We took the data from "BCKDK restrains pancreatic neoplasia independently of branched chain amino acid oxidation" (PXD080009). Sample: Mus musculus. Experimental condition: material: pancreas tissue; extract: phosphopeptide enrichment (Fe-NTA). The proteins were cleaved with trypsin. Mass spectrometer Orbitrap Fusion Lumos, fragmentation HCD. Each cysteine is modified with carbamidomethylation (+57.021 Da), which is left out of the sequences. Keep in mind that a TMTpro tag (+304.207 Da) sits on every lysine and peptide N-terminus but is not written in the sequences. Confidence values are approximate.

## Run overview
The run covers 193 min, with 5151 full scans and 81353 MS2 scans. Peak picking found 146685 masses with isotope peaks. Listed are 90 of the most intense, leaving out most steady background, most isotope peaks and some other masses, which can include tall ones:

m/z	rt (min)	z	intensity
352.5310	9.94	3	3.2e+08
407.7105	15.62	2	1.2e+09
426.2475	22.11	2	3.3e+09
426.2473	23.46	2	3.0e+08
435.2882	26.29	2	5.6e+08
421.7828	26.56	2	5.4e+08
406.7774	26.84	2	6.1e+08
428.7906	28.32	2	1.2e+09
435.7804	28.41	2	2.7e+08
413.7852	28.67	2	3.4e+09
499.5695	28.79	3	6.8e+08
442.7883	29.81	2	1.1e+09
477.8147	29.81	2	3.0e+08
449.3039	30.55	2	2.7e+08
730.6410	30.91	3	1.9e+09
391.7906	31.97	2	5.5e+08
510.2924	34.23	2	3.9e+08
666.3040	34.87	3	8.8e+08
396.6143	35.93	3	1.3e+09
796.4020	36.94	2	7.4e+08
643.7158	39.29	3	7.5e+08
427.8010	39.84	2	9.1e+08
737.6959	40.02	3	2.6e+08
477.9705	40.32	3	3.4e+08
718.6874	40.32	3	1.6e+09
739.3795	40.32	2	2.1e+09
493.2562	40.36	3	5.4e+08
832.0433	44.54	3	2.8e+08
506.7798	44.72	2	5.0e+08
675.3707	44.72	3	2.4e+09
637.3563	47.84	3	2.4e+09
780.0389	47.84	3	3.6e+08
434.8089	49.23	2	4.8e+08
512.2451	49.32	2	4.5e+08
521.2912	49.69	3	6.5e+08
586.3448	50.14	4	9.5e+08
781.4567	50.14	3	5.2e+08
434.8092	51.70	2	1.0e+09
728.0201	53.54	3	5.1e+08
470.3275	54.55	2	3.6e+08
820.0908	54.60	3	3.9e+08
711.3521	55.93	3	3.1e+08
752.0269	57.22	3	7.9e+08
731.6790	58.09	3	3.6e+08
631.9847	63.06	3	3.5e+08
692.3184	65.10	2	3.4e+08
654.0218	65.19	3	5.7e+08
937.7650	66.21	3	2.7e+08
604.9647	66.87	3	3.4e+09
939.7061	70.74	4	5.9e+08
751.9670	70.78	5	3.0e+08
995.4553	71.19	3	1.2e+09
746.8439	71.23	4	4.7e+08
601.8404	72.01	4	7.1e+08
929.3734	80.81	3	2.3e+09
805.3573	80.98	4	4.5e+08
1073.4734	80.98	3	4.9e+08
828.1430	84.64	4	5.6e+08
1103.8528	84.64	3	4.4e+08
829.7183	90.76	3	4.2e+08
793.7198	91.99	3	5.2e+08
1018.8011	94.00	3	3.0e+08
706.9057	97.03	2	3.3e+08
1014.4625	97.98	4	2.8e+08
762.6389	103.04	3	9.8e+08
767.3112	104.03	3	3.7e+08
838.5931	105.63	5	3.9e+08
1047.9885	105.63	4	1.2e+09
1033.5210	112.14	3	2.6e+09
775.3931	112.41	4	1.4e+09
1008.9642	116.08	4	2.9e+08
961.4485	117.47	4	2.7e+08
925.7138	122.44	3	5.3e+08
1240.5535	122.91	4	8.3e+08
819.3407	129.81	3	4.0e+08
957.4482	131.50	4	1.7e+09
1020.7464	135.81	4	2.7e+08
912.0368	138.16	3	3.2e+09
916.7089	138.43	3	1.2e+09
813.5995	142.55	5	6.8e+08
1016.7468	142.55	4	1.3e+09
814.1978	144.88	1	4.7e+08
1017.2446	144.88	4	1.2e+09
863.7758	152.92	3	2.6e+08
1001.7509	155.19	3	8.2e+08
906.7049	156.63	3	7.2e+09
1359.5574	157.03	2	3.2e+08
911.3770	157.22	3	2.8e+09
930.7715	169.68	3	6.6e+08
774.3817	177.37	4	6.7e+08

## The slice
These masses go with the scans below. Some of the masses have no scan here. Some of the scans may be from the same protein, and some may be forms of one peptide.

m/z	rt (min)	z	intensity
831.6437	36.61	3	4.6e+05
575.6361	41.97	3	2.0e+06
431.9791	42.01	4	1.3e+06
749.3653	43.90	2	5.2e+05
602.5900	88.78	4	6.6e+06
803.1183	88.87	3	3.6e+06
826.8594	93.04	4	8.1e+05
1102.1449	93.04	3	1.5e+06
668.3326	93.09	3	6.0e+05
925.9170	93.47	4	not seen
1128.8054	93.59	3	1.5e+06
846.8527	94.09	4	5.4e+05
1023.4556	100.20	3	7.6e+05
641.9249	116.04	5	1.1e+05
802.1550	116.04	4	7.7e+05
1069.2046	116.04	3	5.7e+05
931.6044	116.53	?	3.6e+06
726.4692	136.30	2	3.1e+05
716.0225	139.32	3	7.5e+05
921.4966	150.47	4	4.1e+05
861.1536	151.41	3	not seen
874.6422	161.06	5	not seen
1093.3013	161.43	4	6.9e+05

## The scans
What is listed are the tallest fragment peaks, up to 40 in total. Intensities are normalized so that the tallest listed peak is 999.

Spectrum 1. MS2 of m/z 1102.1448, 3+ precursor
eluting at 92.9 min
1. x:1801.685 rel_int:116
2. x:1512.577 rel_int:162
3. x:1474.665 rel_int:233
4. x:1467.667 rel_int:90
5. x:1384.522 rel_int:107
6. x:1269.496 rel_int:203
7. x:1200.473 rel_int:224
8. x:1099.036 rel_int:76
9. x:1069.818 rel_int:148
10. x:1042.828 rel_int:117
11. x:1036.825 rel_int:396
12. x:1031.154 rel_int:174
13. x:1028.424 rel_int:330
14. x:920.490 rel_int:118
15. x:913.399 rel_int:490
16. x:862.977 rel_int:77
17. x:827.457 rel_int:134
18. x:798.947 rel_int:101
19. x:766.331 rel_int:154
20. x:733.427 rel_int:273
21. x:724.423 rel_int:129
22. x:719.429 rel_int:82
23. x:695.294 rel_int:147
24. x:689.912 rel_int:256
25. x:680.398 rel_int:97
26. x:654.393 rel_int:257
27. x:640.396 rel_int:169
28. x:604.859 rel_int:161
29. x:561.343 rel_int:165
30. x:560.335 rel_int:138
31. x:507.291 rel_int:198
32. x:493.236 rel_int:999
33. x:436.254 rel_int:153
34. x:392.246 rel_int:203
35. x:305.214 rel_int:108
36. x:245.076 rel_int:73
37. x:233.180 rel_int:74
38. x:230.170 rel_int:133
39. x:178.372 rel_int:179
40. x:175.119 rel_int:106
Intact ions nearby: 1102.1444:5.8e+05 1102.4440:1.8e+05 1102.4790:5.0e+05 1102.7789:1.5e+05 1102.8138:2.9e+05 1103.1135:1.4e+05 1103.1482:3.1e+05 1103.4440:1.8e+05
Top hit: SVS[Phospho]KESVASMGADS[Phospho]GDDFASDGSSSR, very likely; else S[Phospho]VSKESVASMGADS[Phospho]GDDFASDGSSSR, long shot
From: Golgin subfamily A member 1 (Golga1, Q9CW79)
Peak identities, assuming the first: 493.236 y5+, 913.399 y9+, 1028.424 y10+, 733.427 b9-H3PO4++, 654.393 b7-H3PO4++, 689.912 b8-H3PO4++, 1200.473 y12+, 1269.496 y13-H3PO4+, 392.246 b1+, 561.343 b5-H3PO4++, 1512.577 y16-H3PO4+, 604.859 b6-H3PO4++, 766.331 y8+, 695.294 y7+, 560.335 b3-H3PO4+, 827.457 b11-H3PO4++, 920.490 b13-H3PO4++, 1801.685 y19-H3PO4+, 305.214 cleaved tag, 1384.522 y14-H3PO4+, 175.119 y1+, 798.947 b10-H3PO4++, 862.977 b12-H3PO4++

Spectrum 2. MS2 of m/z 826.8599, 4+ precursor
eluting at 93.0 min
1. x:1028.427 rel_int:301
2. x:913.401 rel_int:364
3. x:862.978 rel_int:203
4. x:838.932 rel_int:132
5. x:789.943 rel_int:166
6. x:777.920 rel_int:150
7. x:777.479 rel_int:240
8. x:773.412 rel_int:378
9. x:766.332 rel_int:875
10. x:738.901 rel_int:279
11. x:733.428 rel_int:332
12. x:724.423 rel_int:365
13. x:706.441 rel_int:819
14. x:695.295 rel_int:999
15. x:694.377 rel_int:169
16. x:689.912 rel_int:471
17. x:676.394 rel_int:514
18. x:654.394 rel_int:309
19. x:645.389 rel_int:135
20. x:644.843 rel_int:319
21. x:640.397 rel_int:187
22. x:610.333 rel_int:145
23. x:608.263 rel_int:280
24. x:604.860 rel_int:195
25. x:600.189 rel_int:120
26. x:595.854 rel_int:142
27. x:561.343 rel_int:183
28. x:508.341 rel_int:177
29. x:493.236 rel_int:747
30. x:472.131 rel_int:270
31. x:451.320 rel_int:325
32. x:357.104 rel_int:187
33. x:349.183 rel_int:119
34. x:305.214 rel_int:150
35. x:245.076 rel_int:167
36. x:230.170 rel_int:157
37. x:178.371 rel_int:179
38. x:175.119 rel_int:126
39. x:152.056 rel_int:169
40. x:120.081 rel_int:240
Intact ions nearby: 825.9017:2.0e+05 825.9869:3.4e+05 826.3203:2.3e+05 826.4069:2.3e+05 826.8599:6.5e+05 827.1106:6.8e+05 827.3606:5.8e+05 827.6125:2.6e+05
Top hit: S[Phospho]VSKESVASMGADS[Phospho]GDDFASDGSSSR, toss-up; else SVS[Phospho]KESVASMGADS[Phospho]GDDFASDGSSSR, long shot; else S[Phospho]VSKESVAS[Phospho]MGADSGDDFASDGSSSR, long shot; else SVS[Phospho]KESVAS[Phospho]MGADSGDDFASDGSSSR, long shot
From: Golgin subfamily A member 1 (Golga1, Q9CW79)
Peak identities, assuming the first: 695.295 y7+, 766.332 y8+, 493.236 y5+, 689.912 b8-H3PO4++, 773.412 b9-H2O++, 913.401 y9+, 733.428 b9-H3PO4++, 644.843 b6-H2O++, 654.394 b7-H3PO4++, 1028.427 y10+, 608.263 y6+, 738.901 b8++, 120.081 Imm-F, 862.978 b12-H3PO4++, 604.860 b6-H3PO4++, 561.343 b5-H3PO4++, 694.377 b7-H2O++, 305.214 cleaved tag, 610.333 b5++, 838.932 b10-H2O++, 175.119 y1+, 349.183 y3+

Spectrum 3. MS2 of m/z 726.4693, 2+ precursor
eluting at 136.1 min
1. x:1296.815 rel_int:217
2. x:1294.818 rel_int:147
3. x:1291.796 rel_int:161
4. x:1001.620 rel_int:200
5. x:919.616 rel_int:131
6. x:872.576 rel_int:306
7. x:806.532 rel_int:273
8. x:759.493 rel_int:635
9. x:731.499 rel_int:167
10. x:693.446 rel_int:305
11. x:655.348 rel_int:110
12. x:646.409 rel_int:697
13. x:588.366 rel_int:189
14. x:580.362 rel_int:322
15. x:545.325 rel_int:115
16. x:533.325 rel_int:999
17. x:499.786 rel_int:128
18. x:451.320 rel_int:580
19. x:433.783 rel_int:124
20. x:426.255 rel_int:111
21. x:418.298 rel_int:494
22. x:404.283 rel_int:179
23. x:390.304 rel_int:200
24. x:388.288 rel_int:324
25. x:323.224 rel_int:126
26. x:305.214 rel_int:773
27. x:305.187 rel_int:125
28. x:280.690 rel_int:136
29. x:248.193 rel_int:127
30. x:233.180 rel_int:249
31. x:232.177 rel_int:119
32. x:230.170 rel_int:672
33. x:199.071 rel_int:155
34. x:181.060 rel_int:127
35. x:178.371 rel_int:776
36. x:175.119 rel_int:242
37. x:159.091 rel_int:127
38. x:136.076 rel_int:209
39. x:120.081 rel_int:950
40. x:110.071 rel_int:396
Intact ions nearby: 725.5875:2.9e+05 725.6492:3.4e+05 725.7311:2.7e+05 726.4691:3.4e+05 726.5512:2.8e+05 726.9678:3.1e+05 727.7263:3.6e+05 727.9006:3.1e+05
Top hit: LDLLLEK, toss-up; else IDILIEK, toss-up
From: CDK5 regulatory subunit-associated protein 3 (Cdk5rap3, Q99LM2) (or a close relative)
Peak identities, assuming the first: 533.325 b2+, 305.214 cleaved tag, 646.409 b3+, 759.493 b4+, 451.320 y1+, 418.298 b1+, 580.362 y2+, 872.576 b5+, 693.446 y3+, 806.532 y4+, 1001.620 b6+, 390.304 a1+, 731.499 a4+, 919.616 y5+

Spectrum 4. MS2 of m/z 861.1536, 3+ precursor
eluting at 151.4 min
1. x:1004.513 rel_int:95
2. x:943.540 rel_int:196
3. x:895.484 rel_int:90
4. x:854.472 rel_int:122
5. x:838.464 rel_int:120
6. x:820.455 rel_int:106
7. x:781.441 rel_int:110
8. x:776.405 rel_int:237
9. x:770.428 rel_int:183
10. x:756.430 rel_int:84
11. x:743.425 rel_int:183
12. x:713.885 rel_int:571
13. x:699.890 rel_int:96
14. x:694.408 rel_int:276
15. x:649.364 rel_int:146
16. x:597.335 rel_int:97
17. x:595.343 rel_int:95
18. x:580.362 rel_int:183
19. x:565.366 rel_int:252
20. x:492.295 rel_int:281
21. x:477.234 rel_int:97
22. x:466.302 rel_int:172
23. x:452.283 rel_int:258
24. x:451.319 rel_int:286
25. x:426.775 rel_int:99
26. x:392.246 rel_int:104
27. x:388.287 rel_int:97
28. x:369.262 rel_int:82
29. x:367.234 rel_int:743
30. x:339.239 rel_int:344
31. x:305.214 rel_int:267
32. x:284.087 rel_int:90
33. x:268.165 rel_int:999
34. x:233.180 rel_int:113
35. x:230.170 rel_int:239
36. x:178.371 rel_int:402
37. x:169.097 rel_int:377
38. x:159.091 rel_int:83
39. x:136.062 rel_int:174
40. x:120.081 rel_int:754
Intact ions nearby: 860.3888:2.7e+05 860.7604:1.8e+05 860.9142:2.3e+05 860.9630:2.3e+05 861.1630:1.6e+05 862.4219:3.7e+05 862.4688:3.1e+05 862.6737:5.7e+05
Top hit: MKDWQEIVSLYEK, near certain
From: CDK5 regulatory subunit-associated protein 3 (Cdk5rap3, Q99LM2)
Peak identities: 713.885 b6++, 451.319 y1+, 492.295 b3++, 305.214 cleaved tag, 943.540 y5+, 580.362 y2+, 743.425 y3+, 770.428 b7++, 649.364 b5++, 854.472 b9-H2O++, 159.091 Imm-W

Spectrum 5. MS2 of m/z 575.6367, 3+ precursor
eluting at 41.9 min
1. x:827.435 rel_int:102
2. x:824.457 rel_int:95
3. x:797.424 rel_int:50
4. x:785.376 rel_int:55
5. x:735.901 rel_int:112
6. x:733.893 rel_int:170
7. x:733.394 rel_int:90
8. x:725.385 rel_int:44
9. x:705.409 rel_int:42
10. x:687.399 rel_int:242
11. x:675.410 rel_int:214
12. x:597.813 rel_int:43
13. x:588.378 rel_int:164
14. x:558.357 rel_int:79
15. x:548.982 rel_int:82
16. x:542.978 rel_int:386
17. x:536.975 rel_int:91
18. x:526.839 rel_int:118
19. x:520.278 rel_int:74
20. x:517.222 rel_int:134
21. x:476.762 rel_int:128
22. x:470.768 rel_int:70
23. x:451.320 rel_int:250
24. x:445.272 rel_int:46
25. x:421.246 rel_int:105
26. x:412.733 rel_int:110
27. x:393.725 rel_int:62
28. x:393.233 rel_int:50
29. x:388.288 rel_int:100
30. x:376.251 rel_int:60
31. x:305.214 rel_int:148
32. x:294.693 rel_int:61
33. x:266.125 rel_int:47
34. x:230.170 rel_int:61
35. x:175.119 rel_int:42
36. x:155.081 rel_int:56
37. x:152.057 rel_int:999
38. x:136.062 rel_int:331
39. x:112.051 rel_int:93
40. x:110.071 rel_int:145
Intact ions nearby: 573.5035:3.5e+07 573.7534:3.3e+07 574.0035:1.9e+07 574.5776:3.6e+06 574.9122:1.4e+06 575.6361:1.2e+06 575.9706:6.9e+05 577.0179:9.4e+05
Top hit: AS[Phospho]LEHQSHK, near certain
From: Osteopontin (Spp1, P10923)
Peak identities: 542.978 p-H3PO4+++, 451.320 y1+, 687.399 b4-H3PO4+, 675.410 y3+, 588.378 y2+, 305.214 cleaved tag, 110.071 Imm-H, 476.762 b6-H3PO4++, 412.733 b5-H3PO4++, 824.457 b5-H3PO4+, 558.357 b3-H3PO4+, 520.278 b7-H3PO4++, 470.768 y5++, 393.725 y4-NH3++, 294.693 y2++, 376.251 b1+, 785.376 b4+, 393.233 y4-H2O++, 266.125 int HQ, 445.272 b2-H3PO4+

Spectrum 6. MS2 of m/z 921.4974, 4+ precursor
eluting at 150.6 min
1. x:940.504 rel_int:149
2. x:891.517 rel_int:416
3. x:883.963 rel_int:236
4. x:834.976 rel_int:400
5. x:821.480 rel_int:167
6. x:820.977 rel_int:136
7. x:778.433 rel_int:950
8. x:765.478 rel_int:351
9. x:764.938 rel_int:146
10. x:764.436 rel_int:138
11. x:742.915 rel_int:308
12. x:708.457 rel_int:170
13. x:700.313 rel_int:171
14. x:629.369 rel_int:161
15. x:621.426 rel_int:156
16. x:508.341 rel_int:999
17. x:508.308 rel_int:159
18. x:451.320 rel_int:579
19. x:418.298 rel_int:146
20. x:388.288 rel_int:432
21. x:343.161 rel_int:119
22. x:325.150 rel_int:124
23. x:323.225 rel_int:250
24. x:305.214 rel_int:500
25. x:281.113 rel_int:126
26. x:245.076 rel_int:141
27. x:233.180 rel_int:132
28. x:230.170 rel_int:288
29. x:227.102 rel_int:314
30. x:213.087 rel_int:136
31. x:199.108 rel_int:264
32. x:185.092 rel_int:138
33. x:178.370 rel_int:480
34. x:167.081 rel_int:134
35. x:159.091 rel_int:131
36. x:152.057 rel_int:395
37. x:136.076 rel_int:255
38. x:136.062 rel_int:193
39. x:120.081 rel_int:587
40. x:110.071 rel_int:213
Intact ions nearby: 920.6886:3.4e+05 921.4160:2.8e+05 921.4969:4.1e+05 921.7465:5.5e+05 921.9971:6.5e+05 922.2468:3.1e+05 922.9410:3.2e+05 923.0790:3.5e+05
Top hit: KYDLESAS[Phospho]AILPSSALEDPELGSLGK, toss-up; else KYDLES[Phospho]ASAILPSSALEDPELGSLGK, toss-up
From: Rab11 family-interacting protein 5 (Rab11fip5, Q8R361)
Peak identities, assuming the first: 508.341 y2+, 778.433 b9-H3PO4++, 451.320 y1+, 305.214 cleaved tag, 891.517 b11-H3PO4++, 834.976 b10-H3PO4++, 765.478 y5+, 227.102 int PE, 742.915 b8-H3PO4++, 199.108 int PE-CO, 136.076 Imm-Y, 883.963 b10++, 708.457 y4+, 629.369 b5++, 508.308 b3++, 621.426 y3+, 940.504 b11++, 245.076 int ED, 185.092 int PS, 213.087 int DP, 167.081 int PS-H2O, 343.161 int PSSA

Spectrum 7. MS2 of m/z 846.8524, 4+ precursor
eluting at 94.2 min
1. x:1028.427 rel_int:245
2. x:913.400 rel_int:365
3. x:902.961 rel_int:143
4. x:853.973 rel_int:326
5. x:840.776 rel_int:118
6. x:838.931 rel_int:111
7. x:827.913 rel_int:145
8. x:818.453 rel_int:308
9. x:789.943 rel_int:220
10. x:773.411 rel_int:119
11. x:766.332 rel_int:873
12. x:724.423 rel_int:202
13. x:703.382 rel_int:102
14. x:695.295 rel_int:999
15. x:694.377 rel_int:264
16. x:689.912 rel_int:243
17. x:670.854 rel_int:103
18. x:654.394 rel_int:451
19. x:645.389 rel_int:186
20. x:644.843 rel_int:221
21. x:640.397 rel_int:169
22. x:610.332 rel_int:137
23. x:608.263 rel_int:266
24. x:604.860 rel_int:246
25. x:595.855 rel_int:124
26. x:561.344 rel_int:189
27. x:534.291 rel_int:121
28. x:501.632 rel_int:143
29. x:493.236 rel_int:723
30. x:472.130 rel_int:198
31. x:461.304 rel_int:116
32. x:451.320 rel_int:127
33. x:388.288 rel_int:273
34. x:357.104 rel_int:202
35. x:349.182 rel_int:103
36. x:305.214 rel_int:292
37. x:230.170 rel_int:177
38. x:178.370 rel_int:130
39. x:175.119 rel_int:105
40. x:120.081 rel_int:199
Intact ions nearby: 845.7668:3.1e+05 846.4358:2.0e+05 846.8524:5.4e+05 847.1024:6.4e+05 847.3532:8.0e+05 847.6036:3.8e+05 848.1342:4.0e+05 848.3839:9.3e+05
Compared with scan 1, this peptide measures about 79.97 Da heavier. The peaks in common include that scan's y1+, y5+, y7+, y8+, y9+ and y10+.
Top hit: S[Phospho]VSKESVAS[Phospho]MGADS[Phospho]GDDFASDGSSSR, toss-up; else SVS[Phospho]KESVAS[Phospho]MGADS[Phospho]GDDFASDGSSSR, long shot
From: Golgin subfamily A member 1 (Golga1, Q9CW79)
Peak identities, assuming the first: 695.295 y7+, 766.332 y8+, 493.236 y5+, 654.394 b7-H3PO4++, 913.400 y9+, 305.214 cleaved tag, 608.263 y6+, 694.377 b7-H2O++, 604.860 b6-H3PO4++, 1028.427 y10+, 689.912 b8-H3PO4++, 644.843 b6-H2O++, 120.081 Imm-F, 561.344 b5-H3PO4++, 902.961 b12-H3PO4++, 610.332 b5++, 773.411 b9-H3PO4++, 838.931 b10-H3PO4++, 175.119 y1+, 349.182 y3+, 703.382 b7++

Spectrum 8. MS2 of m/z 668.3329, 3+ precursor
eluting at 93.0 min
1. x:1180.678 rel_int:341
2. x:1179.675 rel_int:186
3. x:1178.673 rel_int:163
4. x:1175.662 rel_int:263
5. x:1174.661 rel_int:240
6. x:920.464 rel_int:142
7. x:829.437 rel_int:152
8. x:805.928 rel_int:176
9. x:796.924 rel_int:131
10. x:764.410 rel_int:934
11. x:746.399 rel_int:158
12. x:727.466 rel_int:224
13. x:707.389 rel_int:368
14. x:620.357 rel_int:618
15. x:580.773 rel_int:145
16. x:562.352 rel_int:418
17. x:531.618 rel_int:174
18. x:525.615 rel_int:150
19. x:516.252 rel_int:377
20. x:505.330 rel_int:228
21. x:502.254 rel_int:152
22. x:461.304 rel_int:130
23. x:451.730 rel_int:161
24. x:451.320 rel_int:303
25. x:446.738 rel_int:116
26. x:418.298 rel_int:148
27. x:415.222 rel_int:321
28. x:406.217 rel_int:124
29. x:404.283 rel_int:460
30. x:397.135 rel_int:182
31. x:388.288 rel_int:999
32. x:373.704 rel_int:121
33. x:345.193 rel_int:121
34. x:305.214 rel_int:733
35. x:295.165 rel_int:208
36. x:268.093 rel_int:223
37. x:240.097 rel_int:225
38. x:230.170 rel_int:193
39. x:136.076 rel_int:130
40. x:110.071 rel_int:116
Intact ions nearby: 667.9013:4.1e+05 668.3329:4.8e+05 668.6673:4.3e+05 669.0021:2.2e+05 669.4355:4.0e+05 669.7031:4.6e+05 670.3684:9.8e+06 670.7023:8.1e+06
Top hit: VTDSGSS[Phospho]EEKLY, likely; else VTDSGS[Phospho]SEEKLY, long shot
From: Osteopontin (Spp1, P10923)
Peak identities, assuming the first: 764.410 b5+, 305.214 cleaved tag, 620.357 b3+, 404.283 b1+, 707.389 b4+, 505.330 b2+, 727.466 y3+, 295.165 y2+, 805.928 b10-H3PO4++, 746.399 b5-H2O+, 920.464 b7-H3PO4+, 136.076 Imm-Y

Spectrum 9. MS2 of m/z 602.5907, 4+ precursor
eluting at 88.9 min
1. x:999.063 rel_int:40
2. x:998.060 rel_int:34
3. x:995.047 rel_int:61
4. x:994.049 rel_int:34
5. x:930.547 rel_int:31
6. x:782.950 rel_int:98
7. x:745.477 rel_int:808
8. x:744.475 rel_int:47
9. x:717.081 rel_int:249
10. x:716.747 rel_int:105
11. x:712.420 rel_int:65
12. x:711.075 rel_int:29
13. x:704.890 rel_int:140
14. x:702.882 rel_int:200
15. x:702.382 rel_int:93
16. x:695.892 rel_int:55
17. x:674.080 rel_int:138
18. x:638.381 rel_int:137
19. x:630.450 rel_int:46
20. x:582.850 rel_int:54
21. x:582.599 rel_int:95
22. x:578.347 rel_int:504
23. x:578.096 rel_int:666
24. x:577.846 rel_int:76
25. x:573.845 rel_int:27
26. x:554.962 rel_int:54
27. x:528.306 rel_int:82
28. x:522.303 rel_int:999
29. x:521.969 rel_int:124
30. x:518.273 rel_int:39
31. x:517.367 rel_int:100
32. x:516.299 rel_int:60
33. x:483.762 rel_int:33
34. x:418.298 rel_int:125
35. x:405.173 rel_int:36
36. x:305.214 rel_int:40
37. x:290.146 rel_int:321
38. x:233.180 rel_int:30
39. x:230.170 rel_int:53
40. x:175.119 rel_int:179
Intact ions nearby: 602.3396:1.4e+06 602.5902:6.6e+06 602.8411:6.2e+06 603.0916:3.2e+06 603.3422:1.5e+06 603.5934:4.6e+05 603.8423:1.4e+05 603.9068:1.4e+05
Top hit: LVLDPKS[Phospho]KEDDR, near certain
From: Osteopontin (Spp1, P10923)
Peak identities: 745.477 b4+, 578.096 p-H3PO4++++, 578.347 p-H3PO4++++ iso1, 290.146 y2+, 175.119 y1+, 418.298 b1+, 517.367 b2+, 782.950 y8-H3PO4++, 712.420 b7-H2O++, 554.962 y8+++, 630.450 b3+, 305.214 cleaved tag, 518.273 y6-H3PO4++, 405.173 y3+, 483.762 y5++

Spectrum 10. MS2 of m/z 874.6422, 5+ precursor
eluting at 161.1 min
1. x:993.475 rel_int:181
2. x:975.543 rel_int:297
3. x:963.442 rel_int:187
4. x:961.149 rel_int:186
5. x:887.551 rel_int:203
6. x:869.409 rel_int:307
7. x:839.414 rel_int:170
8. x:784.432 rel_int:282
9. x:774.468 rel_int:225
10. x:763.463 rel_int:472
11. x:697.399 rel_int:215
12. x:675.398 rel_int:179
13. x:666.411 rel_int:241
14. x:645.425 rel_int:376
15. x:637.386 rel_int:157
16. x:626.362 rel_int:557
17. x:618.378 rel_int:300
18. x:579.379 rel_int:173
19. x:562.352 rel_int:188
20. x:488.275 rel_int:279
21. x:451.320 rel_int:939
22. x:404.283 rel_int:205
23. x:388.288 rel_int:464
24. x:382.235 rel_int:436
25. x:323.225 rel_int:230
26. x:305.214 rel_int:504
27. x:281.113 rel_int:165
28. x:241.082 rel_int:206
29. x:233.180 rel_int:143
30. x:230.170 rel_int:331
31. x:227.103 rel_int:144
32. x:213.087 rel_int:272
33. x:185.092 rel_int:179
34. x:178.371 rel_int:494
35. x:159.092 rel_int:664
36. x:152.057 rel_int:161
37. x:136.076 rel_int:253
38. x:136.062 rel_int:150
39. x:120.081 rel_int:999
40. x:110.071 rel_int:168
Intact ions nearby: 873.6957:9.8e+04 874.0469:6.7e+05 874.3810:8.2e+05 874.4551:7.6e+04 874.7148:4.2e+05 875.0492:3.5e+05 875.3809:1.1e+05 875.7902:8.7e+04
Top hit: no peptide assigned

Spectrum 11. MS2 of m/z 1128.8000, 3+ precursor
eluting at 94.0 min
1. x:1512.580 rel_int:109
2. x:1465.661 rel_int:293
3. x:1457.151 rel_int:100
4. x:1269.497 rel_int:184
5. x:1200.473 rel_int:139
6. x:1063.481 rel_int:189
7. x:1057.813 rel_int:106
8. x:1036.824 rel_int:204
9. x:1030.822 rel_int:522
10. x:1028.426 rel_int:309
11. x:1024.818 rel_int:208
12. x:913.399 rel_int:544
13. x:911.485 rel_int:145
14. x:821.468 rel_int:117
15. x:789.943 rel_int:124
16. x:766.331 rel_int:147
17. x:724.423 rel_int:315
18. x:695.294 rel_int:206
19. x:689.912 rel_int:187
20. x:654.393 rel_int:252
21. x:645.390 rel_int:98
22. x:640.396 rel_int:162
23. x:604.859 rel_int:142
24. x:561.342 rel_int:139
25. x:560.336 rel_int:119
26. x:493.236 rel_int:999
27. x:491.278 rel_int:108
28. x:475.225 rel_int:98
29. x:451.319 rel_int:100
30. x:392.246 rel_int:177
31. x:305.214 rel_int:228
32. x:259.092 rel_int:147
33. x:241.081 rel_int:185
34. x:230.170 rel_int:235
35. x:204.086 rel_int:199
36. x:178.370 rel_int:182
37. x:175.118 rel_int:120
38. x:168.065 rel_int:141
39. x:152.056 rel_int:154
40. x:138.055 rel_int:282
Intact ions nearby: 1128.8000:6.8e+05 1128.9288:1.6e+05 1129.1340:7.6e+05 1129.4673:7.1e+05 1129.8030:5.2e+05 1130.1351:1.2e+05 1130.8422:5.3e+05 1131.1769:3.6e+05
Against scan 1, this peptide measures about 79.97 Da heavier. Recurring here: scan 1's b1+, y1+, y5+, y7+, y8+, y9+, y10+ and y12+.
Top hit: SVS[Phospho]KESVAS[Phospho]MGADS[Phospho]GDDFASDGSSSR, very likely
From: Golgin subfamily A member 1 (Golga1, Q9CW79)
Peak identities: 493.236 y5+, 913.399 y9+, 1028.426 y10+, 654.393 b7-H3PO4++, 305.214 cleaved tag, 695.294 y7+, 689.912 b8-H3PO4++, 1269.497 y13-H3PO4+, 392.246 b1+, 766.331 y8+, 604.859 b6-H3PO4++, 1200.473 y12+, 561.342 b5-H3PO4++, 175.118 y1+, 560.336 b3-H3PO4+, 1512.580 y16-H3PO4+, 475.225 y5-H2O+

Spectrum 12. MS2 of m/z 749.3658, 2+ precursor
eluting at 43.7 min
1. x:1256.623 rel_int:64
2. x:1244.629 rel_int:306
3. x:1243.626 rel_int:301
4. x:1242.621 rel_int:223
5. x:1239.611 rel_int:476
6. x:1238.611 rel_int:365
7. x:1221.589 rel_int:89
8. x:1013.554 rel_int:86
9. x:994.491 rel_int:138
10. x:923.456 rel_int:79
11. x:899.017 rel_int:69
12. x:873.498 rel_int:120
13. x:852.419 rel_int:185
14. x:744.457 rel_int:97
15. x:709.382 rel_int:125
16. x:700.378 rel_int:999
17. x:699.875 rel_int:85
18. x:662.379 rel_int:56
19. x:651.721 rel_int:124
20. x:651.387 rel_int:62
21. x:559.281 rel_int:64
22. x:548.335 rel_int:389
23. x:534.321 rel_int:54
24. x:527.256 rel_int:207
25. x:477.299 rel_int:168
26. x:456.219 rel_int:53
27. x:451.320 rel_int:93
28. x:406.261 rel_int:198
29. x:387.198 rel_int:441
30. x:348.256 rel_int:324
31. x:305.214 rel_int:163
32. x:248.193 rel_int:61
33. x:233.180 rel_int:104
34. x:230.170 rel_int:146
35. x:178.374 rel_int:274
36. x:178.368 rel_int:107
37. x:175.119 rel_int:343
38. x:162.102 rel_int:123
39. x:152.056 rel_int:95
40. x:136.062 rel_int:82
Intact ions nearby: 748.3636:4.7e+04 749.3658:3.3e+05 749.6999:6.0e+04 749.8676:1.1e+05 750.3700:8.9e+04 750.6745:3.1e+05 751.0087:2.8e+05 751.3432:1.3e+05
Top hit: TAAPVEAS[Phospho]PDR, near certain
From: Rab11 family-interacting protein 5 (Rab11fip5, Q8R361)
Peak identities: 700.378 p-H3PO4++, 387.198 y3+, 548.335 b3+, 175.119 y1+, 527.256 y5-H3PO4+, 406.261 b1+, 852.419 y8-H3PO4+, 477.299 b2+, 305.214 cleaved tag, 994.491 y10-H3PO4+, 873.498 b6+, 744.457 b5+, 1013.554 b8-H3PO4+, 923.456 y9-H3PO4+, 456.219 y4-H3PO4+

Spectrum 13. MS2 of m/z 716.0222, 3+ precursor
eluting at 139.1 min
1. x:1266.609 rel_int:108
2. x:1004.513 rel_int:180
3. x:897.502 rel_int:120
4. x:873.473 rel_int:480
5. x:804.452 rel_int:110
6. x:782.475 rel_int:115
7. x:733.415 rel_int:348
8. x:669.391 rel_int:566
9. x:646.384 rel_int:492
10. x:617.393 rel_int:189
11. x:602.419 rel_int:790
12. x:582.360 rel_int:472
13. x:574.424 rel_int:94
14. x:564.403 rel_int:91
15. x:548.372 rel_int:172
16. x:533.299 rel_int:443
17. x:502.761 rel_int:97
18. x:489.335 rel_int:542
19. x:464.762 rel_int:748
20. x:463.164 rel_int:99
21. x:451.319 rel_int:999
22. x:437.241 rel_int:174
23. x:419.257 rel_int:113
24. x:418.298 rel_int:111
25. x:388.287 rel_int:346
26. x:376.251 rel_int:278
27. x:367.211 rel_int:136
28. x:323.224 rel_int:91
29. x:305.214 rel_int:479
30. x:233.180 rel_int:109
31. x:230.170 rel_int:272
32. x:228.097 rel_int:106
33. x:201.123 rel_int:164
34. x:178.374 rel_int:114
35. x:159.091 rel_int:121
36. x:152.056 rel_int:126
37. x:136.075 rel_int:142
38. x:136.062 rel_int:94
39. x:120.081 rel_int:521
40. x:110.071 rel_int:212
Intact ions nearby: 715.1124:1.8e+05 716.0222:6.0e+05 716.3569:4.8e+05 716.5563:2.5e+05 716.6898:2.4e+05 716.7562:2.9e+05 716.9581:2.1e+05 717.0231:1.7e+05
Top hit: NNLSAS[Phospho]MFDLSMK, near certain
From: Rab11 family-interacting protein 5 (Rab11fip5, Q8R361)
Peak identities: 451.319 y1+, 669.391 y3+, 120.081 Imm-F, 646.384 b3+, 873.473 b6-H3PO4+, 305.214 cleaved tag, 582.360 y2+, 533.299 b2+, 733.415 b4+, 1004.513 b7-H3PO4+, 201.123 int LS, 897.502 y5+, 782.475 y4+, 419.257 b1+, 804.452 b5+, 1266.609 b9-H3PO4+

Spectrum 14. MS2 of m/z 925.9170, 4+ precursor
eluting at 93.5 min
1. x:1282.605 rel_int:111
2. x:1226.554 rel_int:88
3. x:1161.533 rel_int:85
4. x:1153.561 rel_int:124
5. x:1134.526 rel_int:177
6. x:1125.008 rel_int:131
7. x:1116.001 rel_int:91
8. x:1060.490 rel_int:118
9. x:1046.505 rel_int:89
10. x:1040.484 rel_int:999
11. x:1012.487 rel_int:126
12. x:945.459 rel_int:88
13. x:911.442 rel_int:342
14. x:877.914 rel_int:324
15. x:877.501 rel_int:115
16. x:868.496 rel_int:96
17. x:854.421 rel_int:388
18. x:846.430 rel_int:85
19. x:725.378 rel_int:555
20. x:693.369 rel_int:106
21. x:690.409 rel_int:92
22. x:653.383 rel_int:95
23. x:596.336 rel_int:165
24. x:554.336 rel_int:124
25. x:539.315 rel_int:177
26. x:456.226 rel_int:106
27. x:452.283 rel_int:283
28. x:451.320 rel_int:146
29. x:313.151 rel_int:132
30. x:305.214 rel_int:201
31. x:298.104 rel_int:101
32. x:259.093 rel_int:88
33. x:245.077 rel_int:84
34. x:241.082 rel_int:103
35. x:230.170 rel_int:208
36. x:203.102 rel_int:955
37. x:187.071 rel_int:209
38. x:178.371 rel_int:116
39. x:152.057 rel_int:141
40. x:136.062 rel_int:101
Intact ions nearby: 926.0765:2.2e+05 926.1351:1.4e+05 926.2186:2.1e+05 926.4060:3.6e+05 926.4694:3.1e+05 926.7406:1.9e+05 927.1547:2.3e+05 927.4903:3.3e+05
Top hit: no reliable match

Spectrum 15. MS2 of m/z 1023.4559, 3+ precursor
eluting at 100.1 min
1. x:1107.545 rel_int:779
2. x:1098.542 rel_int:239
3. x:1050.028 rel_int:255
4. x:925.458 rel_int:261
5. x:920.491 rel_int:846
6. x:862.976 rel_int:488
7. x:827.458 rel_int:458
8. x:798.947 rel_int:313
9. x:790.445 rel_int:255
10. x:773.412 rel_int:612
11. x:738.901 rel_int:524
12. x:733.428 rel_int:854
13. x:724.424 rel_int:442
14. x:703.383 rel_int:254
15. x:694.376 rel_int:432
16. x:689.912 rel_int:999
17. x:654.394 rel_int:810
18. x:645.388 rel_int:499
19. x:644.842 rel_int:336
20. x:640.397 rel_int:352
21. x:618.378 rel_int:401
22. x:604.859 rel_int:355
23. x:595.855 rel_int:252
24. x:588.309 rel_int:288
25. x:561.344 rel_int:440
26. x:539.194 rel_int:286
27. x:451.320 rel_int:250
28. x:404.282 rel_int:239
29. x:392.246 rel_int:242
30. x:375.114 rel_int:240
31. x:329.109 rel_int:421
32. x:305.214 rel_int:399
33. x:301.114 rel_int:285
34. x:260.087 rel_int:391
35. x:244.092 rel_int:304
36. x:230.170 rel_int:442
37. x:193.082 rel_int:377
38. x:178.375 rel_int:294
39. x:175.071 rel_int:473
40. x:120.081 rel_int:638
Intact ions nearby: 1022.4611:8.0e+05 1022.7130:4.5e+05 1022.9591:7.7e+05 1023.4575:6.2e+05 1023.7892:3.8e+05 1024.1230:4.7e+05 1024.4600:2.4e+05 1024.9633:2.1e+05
Top hit: SVS[Phospho]KESVASMGADSGDDFASDGSSS, likely; else SVSKES[Phospho]VASMGADSGDDFASDGSSS, long shot; else S[Phospho]VSKESVASMGADSGDDFASDGSSS, long shot
From: Golgin subfamily A member 1 (Golga1, Q9CW79)
Peak identities, assuming the first: 689.912 b8-H3PO4++, 733.428 b9-H3PO4++, 920.491 b13-H3PO4++, 654.394 b7-H3PO4++, 1107.545 b17-H3PO4++, 120.081 Imm-F, 773.412 b9-H2O++, 738.901 b8++, 862.976 b12-H3PO4++, 175.071 y2-H2O+, 827.458 b11-H3PO4++, 561.344 b5-H3PO4++, 694.376 b7-H2O++, 305.214 cleaved tag, 260.087 int DSG, 193.082 y2+, 604.859 b6-H3PO4++, 644.842 b6-H2O++, 798.947 b10-H3PO4++, 244.092 int GAD, 539.194 y6+, 1050.028 b16-H3PO4++, 703.383 b7++, 392.246 b1+, 375.114 int DSGD

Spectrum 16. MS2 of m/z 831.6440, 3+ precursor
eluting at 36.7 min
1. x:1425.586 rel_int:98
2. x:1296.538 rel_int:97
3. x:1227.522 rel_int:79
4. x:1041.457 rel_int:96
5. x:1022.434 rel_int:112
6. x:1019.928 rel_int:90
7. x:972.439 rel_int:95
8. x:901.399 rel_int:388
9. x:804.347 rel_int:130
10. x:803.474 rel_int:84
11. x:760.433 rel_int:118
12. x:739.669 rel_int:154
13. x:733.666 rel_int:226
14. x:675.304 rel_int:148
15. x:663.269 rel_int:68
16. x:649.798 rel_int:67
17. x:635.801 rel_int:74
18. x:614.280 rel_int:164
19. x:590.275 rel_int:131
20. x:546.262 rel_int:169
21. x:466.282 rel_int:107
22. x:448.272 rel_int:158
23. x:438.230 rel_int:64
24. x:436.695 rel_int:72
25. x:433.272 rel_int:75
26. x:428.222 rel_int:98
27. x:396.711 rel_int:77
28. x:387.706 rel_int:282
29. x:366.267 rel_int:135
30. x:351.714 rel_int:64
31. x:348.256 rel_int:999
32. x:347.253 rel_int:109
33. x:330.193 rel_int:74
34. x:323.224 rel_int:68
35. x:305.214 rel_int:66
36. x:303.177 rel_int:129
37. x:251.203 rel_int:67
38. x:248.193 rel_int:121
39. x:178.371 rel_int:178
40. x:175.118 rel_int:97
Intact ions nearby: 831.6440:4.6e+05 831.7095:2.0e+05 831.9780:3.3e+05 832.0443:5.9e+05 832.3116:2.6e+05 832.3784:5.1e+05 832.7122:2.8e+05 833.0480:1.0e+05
Top hit: RES[Phospho]DES[Phospho]GES[Phospho]APEEGGEGAR, near certain
From: Autophagy-related protein 9A (Atg9a, Q68FE2)
Peak identities: 901.399 y9+, 387.706 b4-H3PO4++, 546.262 y6+, 675.304 y7+, 804.347 y8+, 303.177 y3+, 175.118 y1+, 1041.457 y11-H3PO4+, 972.439 y10+, 1227.522 y13-H3PO4+, 330.193 b3-H3PO4++, 436.695 b4++, 305.214 cleaved tag

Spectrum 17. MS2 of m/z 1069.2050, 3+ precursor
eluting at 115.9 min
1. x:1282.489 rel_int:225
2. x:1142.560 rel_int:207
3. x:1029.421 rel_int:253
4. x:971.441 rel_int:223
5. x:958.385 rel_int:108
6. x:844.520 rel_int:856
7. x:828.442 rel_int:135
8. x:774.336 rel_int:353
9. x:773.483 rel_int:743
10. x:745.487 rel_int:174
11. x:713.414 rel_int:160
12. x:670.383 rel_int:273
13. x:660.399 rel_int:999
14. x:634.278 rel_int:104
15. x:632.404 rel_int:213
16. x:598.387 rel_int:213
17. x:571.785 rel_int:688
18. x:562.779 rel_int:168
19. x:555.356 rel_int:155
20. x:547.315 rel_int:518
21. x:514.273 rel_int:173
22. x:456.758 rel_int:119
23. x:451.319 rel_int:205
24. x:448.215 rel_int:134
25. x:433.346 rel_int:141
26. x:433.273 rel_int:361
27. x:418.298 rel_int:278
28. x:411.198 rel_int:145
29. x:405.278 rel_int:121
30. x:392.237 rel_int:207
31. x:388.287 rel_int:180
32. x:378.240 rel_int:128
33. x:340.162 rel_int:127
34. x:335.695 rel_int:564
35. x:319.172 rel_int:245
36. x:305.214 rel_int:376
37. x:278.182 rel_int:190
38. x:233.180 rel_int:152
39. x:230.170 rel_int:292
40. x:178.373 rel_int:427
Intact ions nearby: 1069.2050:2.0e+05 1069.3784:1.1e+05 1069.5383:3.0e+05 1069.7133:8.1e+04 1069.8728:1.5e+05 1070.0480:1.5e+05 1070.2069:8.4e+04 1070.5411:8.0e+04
Top hit: QNLLAPQNAVS[Phospho]S[Phospho]EEKDDFK, near certain
From: Osteopontin (Spp1, P10923)
Peak identities: 660.399 b3+, 844.520 b5+, 773.483 b4+, 547.315 b2+, 305.214 cleaved tag, 433.273 b1+, 632.404 a3+, 598.387 y2+, 451.319 y1+, 745.487 a4+, 713.414 y3+, 411.198 int APQN, 828.442 y4+, 340.162 int PQN, 405.278 a1+

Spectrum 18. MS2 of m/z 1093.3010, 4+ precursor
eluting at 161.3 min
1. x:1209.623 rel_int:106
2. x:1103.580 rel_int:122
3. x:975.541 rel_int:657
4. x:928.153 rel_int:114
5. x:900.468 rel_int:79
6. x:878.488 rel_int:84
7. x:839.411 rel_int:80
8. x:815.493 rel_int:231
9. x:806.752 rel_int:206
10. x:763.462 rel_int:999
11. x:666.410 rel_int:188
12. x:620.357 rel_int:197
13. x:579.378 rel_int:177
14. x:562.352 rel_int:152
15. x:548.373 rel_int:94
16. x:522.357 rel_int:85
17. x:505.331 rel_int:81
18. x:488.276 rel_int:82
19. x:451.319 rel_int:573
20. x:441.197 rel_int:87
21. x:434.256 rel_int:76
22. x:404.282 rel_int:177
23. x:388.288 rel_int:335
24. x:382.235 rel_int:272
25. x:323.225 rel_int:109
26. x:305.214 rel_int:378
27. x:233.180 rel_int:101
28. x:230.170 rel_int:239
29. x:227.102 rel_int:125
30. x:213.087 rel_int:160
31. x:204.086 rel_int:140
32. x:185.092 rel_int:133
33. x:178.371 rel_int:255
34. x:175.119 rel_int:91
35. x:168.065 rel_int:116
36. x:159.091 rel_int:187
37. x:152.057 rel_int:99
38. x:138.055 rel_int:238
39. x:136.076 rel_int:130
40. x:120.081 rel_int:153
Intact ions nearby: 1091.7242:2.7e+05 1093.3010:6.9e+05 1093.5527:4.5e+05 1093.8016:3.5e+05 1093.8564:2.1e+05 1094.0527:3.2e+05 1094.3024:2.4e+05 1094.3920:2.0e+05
Top hit: VTDS[Phospho]GSSEEKLYS[Phospho]LHPDPIATWLVPDPSQK as its M+1 isotope, long shot; else VTDS[Phospho]GSS[Phospho]EEKLYSLHPDPIATWLVPDPSQK as its M+1 isotope, long shot; else VTDS[Phospho]GS[Phospho]SEEKLYSLHPDPIATWLVPDPSQK as its M+1 isotope, long shot; else VTDSGS[Phospho]SEEKLYS[Phospho]LHPDPIATWLVPDPSQK as its M+1 isotope, long shot
From: Osteopontin (Spp1, P10923), if the peptide is right
Peak identities, assuming the first: 763.462 y4+, 975.541 y6+, 451.319 y1+, 305.214 cleaved tag, 382.235 y4++, 620.357 b3+, 666.410 y3+, 159.091 Imm-W, 404.282 b1+, 579.378 y2+, 213.087 int PD, 562.352 y2-NH3+, 185.092 int PS, 136.076 Imm-Y, 878.488 y5+, 488.276 y6++, 505.331 b2+

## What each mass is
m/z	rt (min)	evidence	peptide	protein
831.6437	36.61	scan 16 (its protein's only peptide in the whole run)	RES[Phospho]DES[Phospho]GES[Phospho]APEEGGEGAR	Atg9a (rests on one peptide)
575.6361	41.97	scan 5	AS[Phospho]LEHQSHK	Spp1
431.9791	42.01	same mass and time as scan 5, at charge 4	AS[Phospho]LEHQSHK	Spp1
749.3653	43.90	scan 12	TAAPVEAS[Phospho]PDR	Rab11fip5
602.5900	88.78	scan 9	LVLDPKS[Phospho]KEDDR	Spp1
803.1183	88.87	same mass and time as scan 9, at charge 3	LVLDPKS[Phospho]KEDDR	Spp1
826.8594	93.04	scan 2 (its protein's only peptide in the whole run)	S[Phospho]VSKESVASMGADS[Phospho]GDDFASDGSSSR (site uncertain)	Golga1 (rests on one peptide)
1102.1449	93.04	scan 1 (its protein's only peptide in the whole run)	SVS[Phospho]KESVASMGADS[Phospho]GDDFASDGSSSR (site uncertain)	Golga1 (rests on one peptide)
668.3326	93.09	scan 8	VTDSGSS[Phospho]EEKLY (site uncertain)	Spp1
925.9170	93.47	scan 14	unknown	-
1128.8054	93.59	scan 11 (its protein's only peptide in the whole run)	SVS[Phospho]KESVAS[Phospho]MGADS[Phospho]GDDFASDGSSSR	Golga1 (rests on one peptide)
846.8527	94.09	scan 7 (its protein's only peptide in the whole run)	S[Phospho]VSKESVAS[Phospho]MGADS[Phospho]GDDFASDGSSSR (site uncertain)	Golga1 (rests on one peptide)
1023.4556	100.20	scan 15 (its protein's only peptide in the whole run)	SVS[Phospho]KESVASMGADSGDDFASDGSSS (site uncertain)	Golga1 (rests on one peptide)
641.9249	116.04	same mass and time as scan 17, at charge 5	QNLLAPQNAVS[Phospho]S[Phospho]EEKDDFK	Spp1
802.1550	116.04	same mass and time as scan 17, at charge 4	QNLLAPQNAVS[Phospho]S[Phospho]EEKDDFK	Spp1
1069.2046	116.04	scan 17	QNLLAPQNAVS[Phospho]S[Phospho]EEKDDFK	Spp1
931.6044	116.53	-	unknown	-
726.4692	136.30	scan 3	LDLLLEK (I or L uncertain)	Cdk5rap3 (or a close relative)
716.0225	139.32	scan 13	NNLSAS[Phospho]MFDLSMK	Rab11fip5
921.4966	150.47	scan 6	KYDLESAS[Phospho]AILPSSALEDPELGSLGK (site uncertain)	Rab11fip5
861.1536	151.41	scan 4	MKDWQEIVSLYEK	Cdk5rap3
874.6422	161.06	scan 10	unknown	-
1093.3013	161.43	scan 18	VTDS[Phospho]GSSEEKLYS[Phospho]LHPDPIATWLVPDPSQK as its M+1 isotope (only a guess)	Spp1, if the peptide is right

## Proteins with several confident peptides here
- Scans 1, 2, 7, 11 and 15: 2 peptides of Golgin subfamily A member 1 (Golga1, Q9CW79). These scans cover residues 28-53 of its 758 residues.
- Scans 3 and 4: 2 peptides of CDK5 regulatory subunit-associated protein 3 (Cdk5rap3, Q99LM2). These scans cover residues 94-106 and 469-475 of its 503 residues. 1 of the peptides could also come from a close relative.
- Scans 5, 8, 9 and 17: 4 peptides of Osteopontin (Spp1, P10923). These scans cover residues 21-32, 51-69, 249-257 and 265-276 of its 294 residues. Scan 18 may belong here too.
- Scans 6, 12 and 13: 3 peptides of Rab11 family-interacting protein 5 (Rab11fip5, Q8R361). These scans cover residues 171-183, 202-227 and 523-533 of its 645 residues.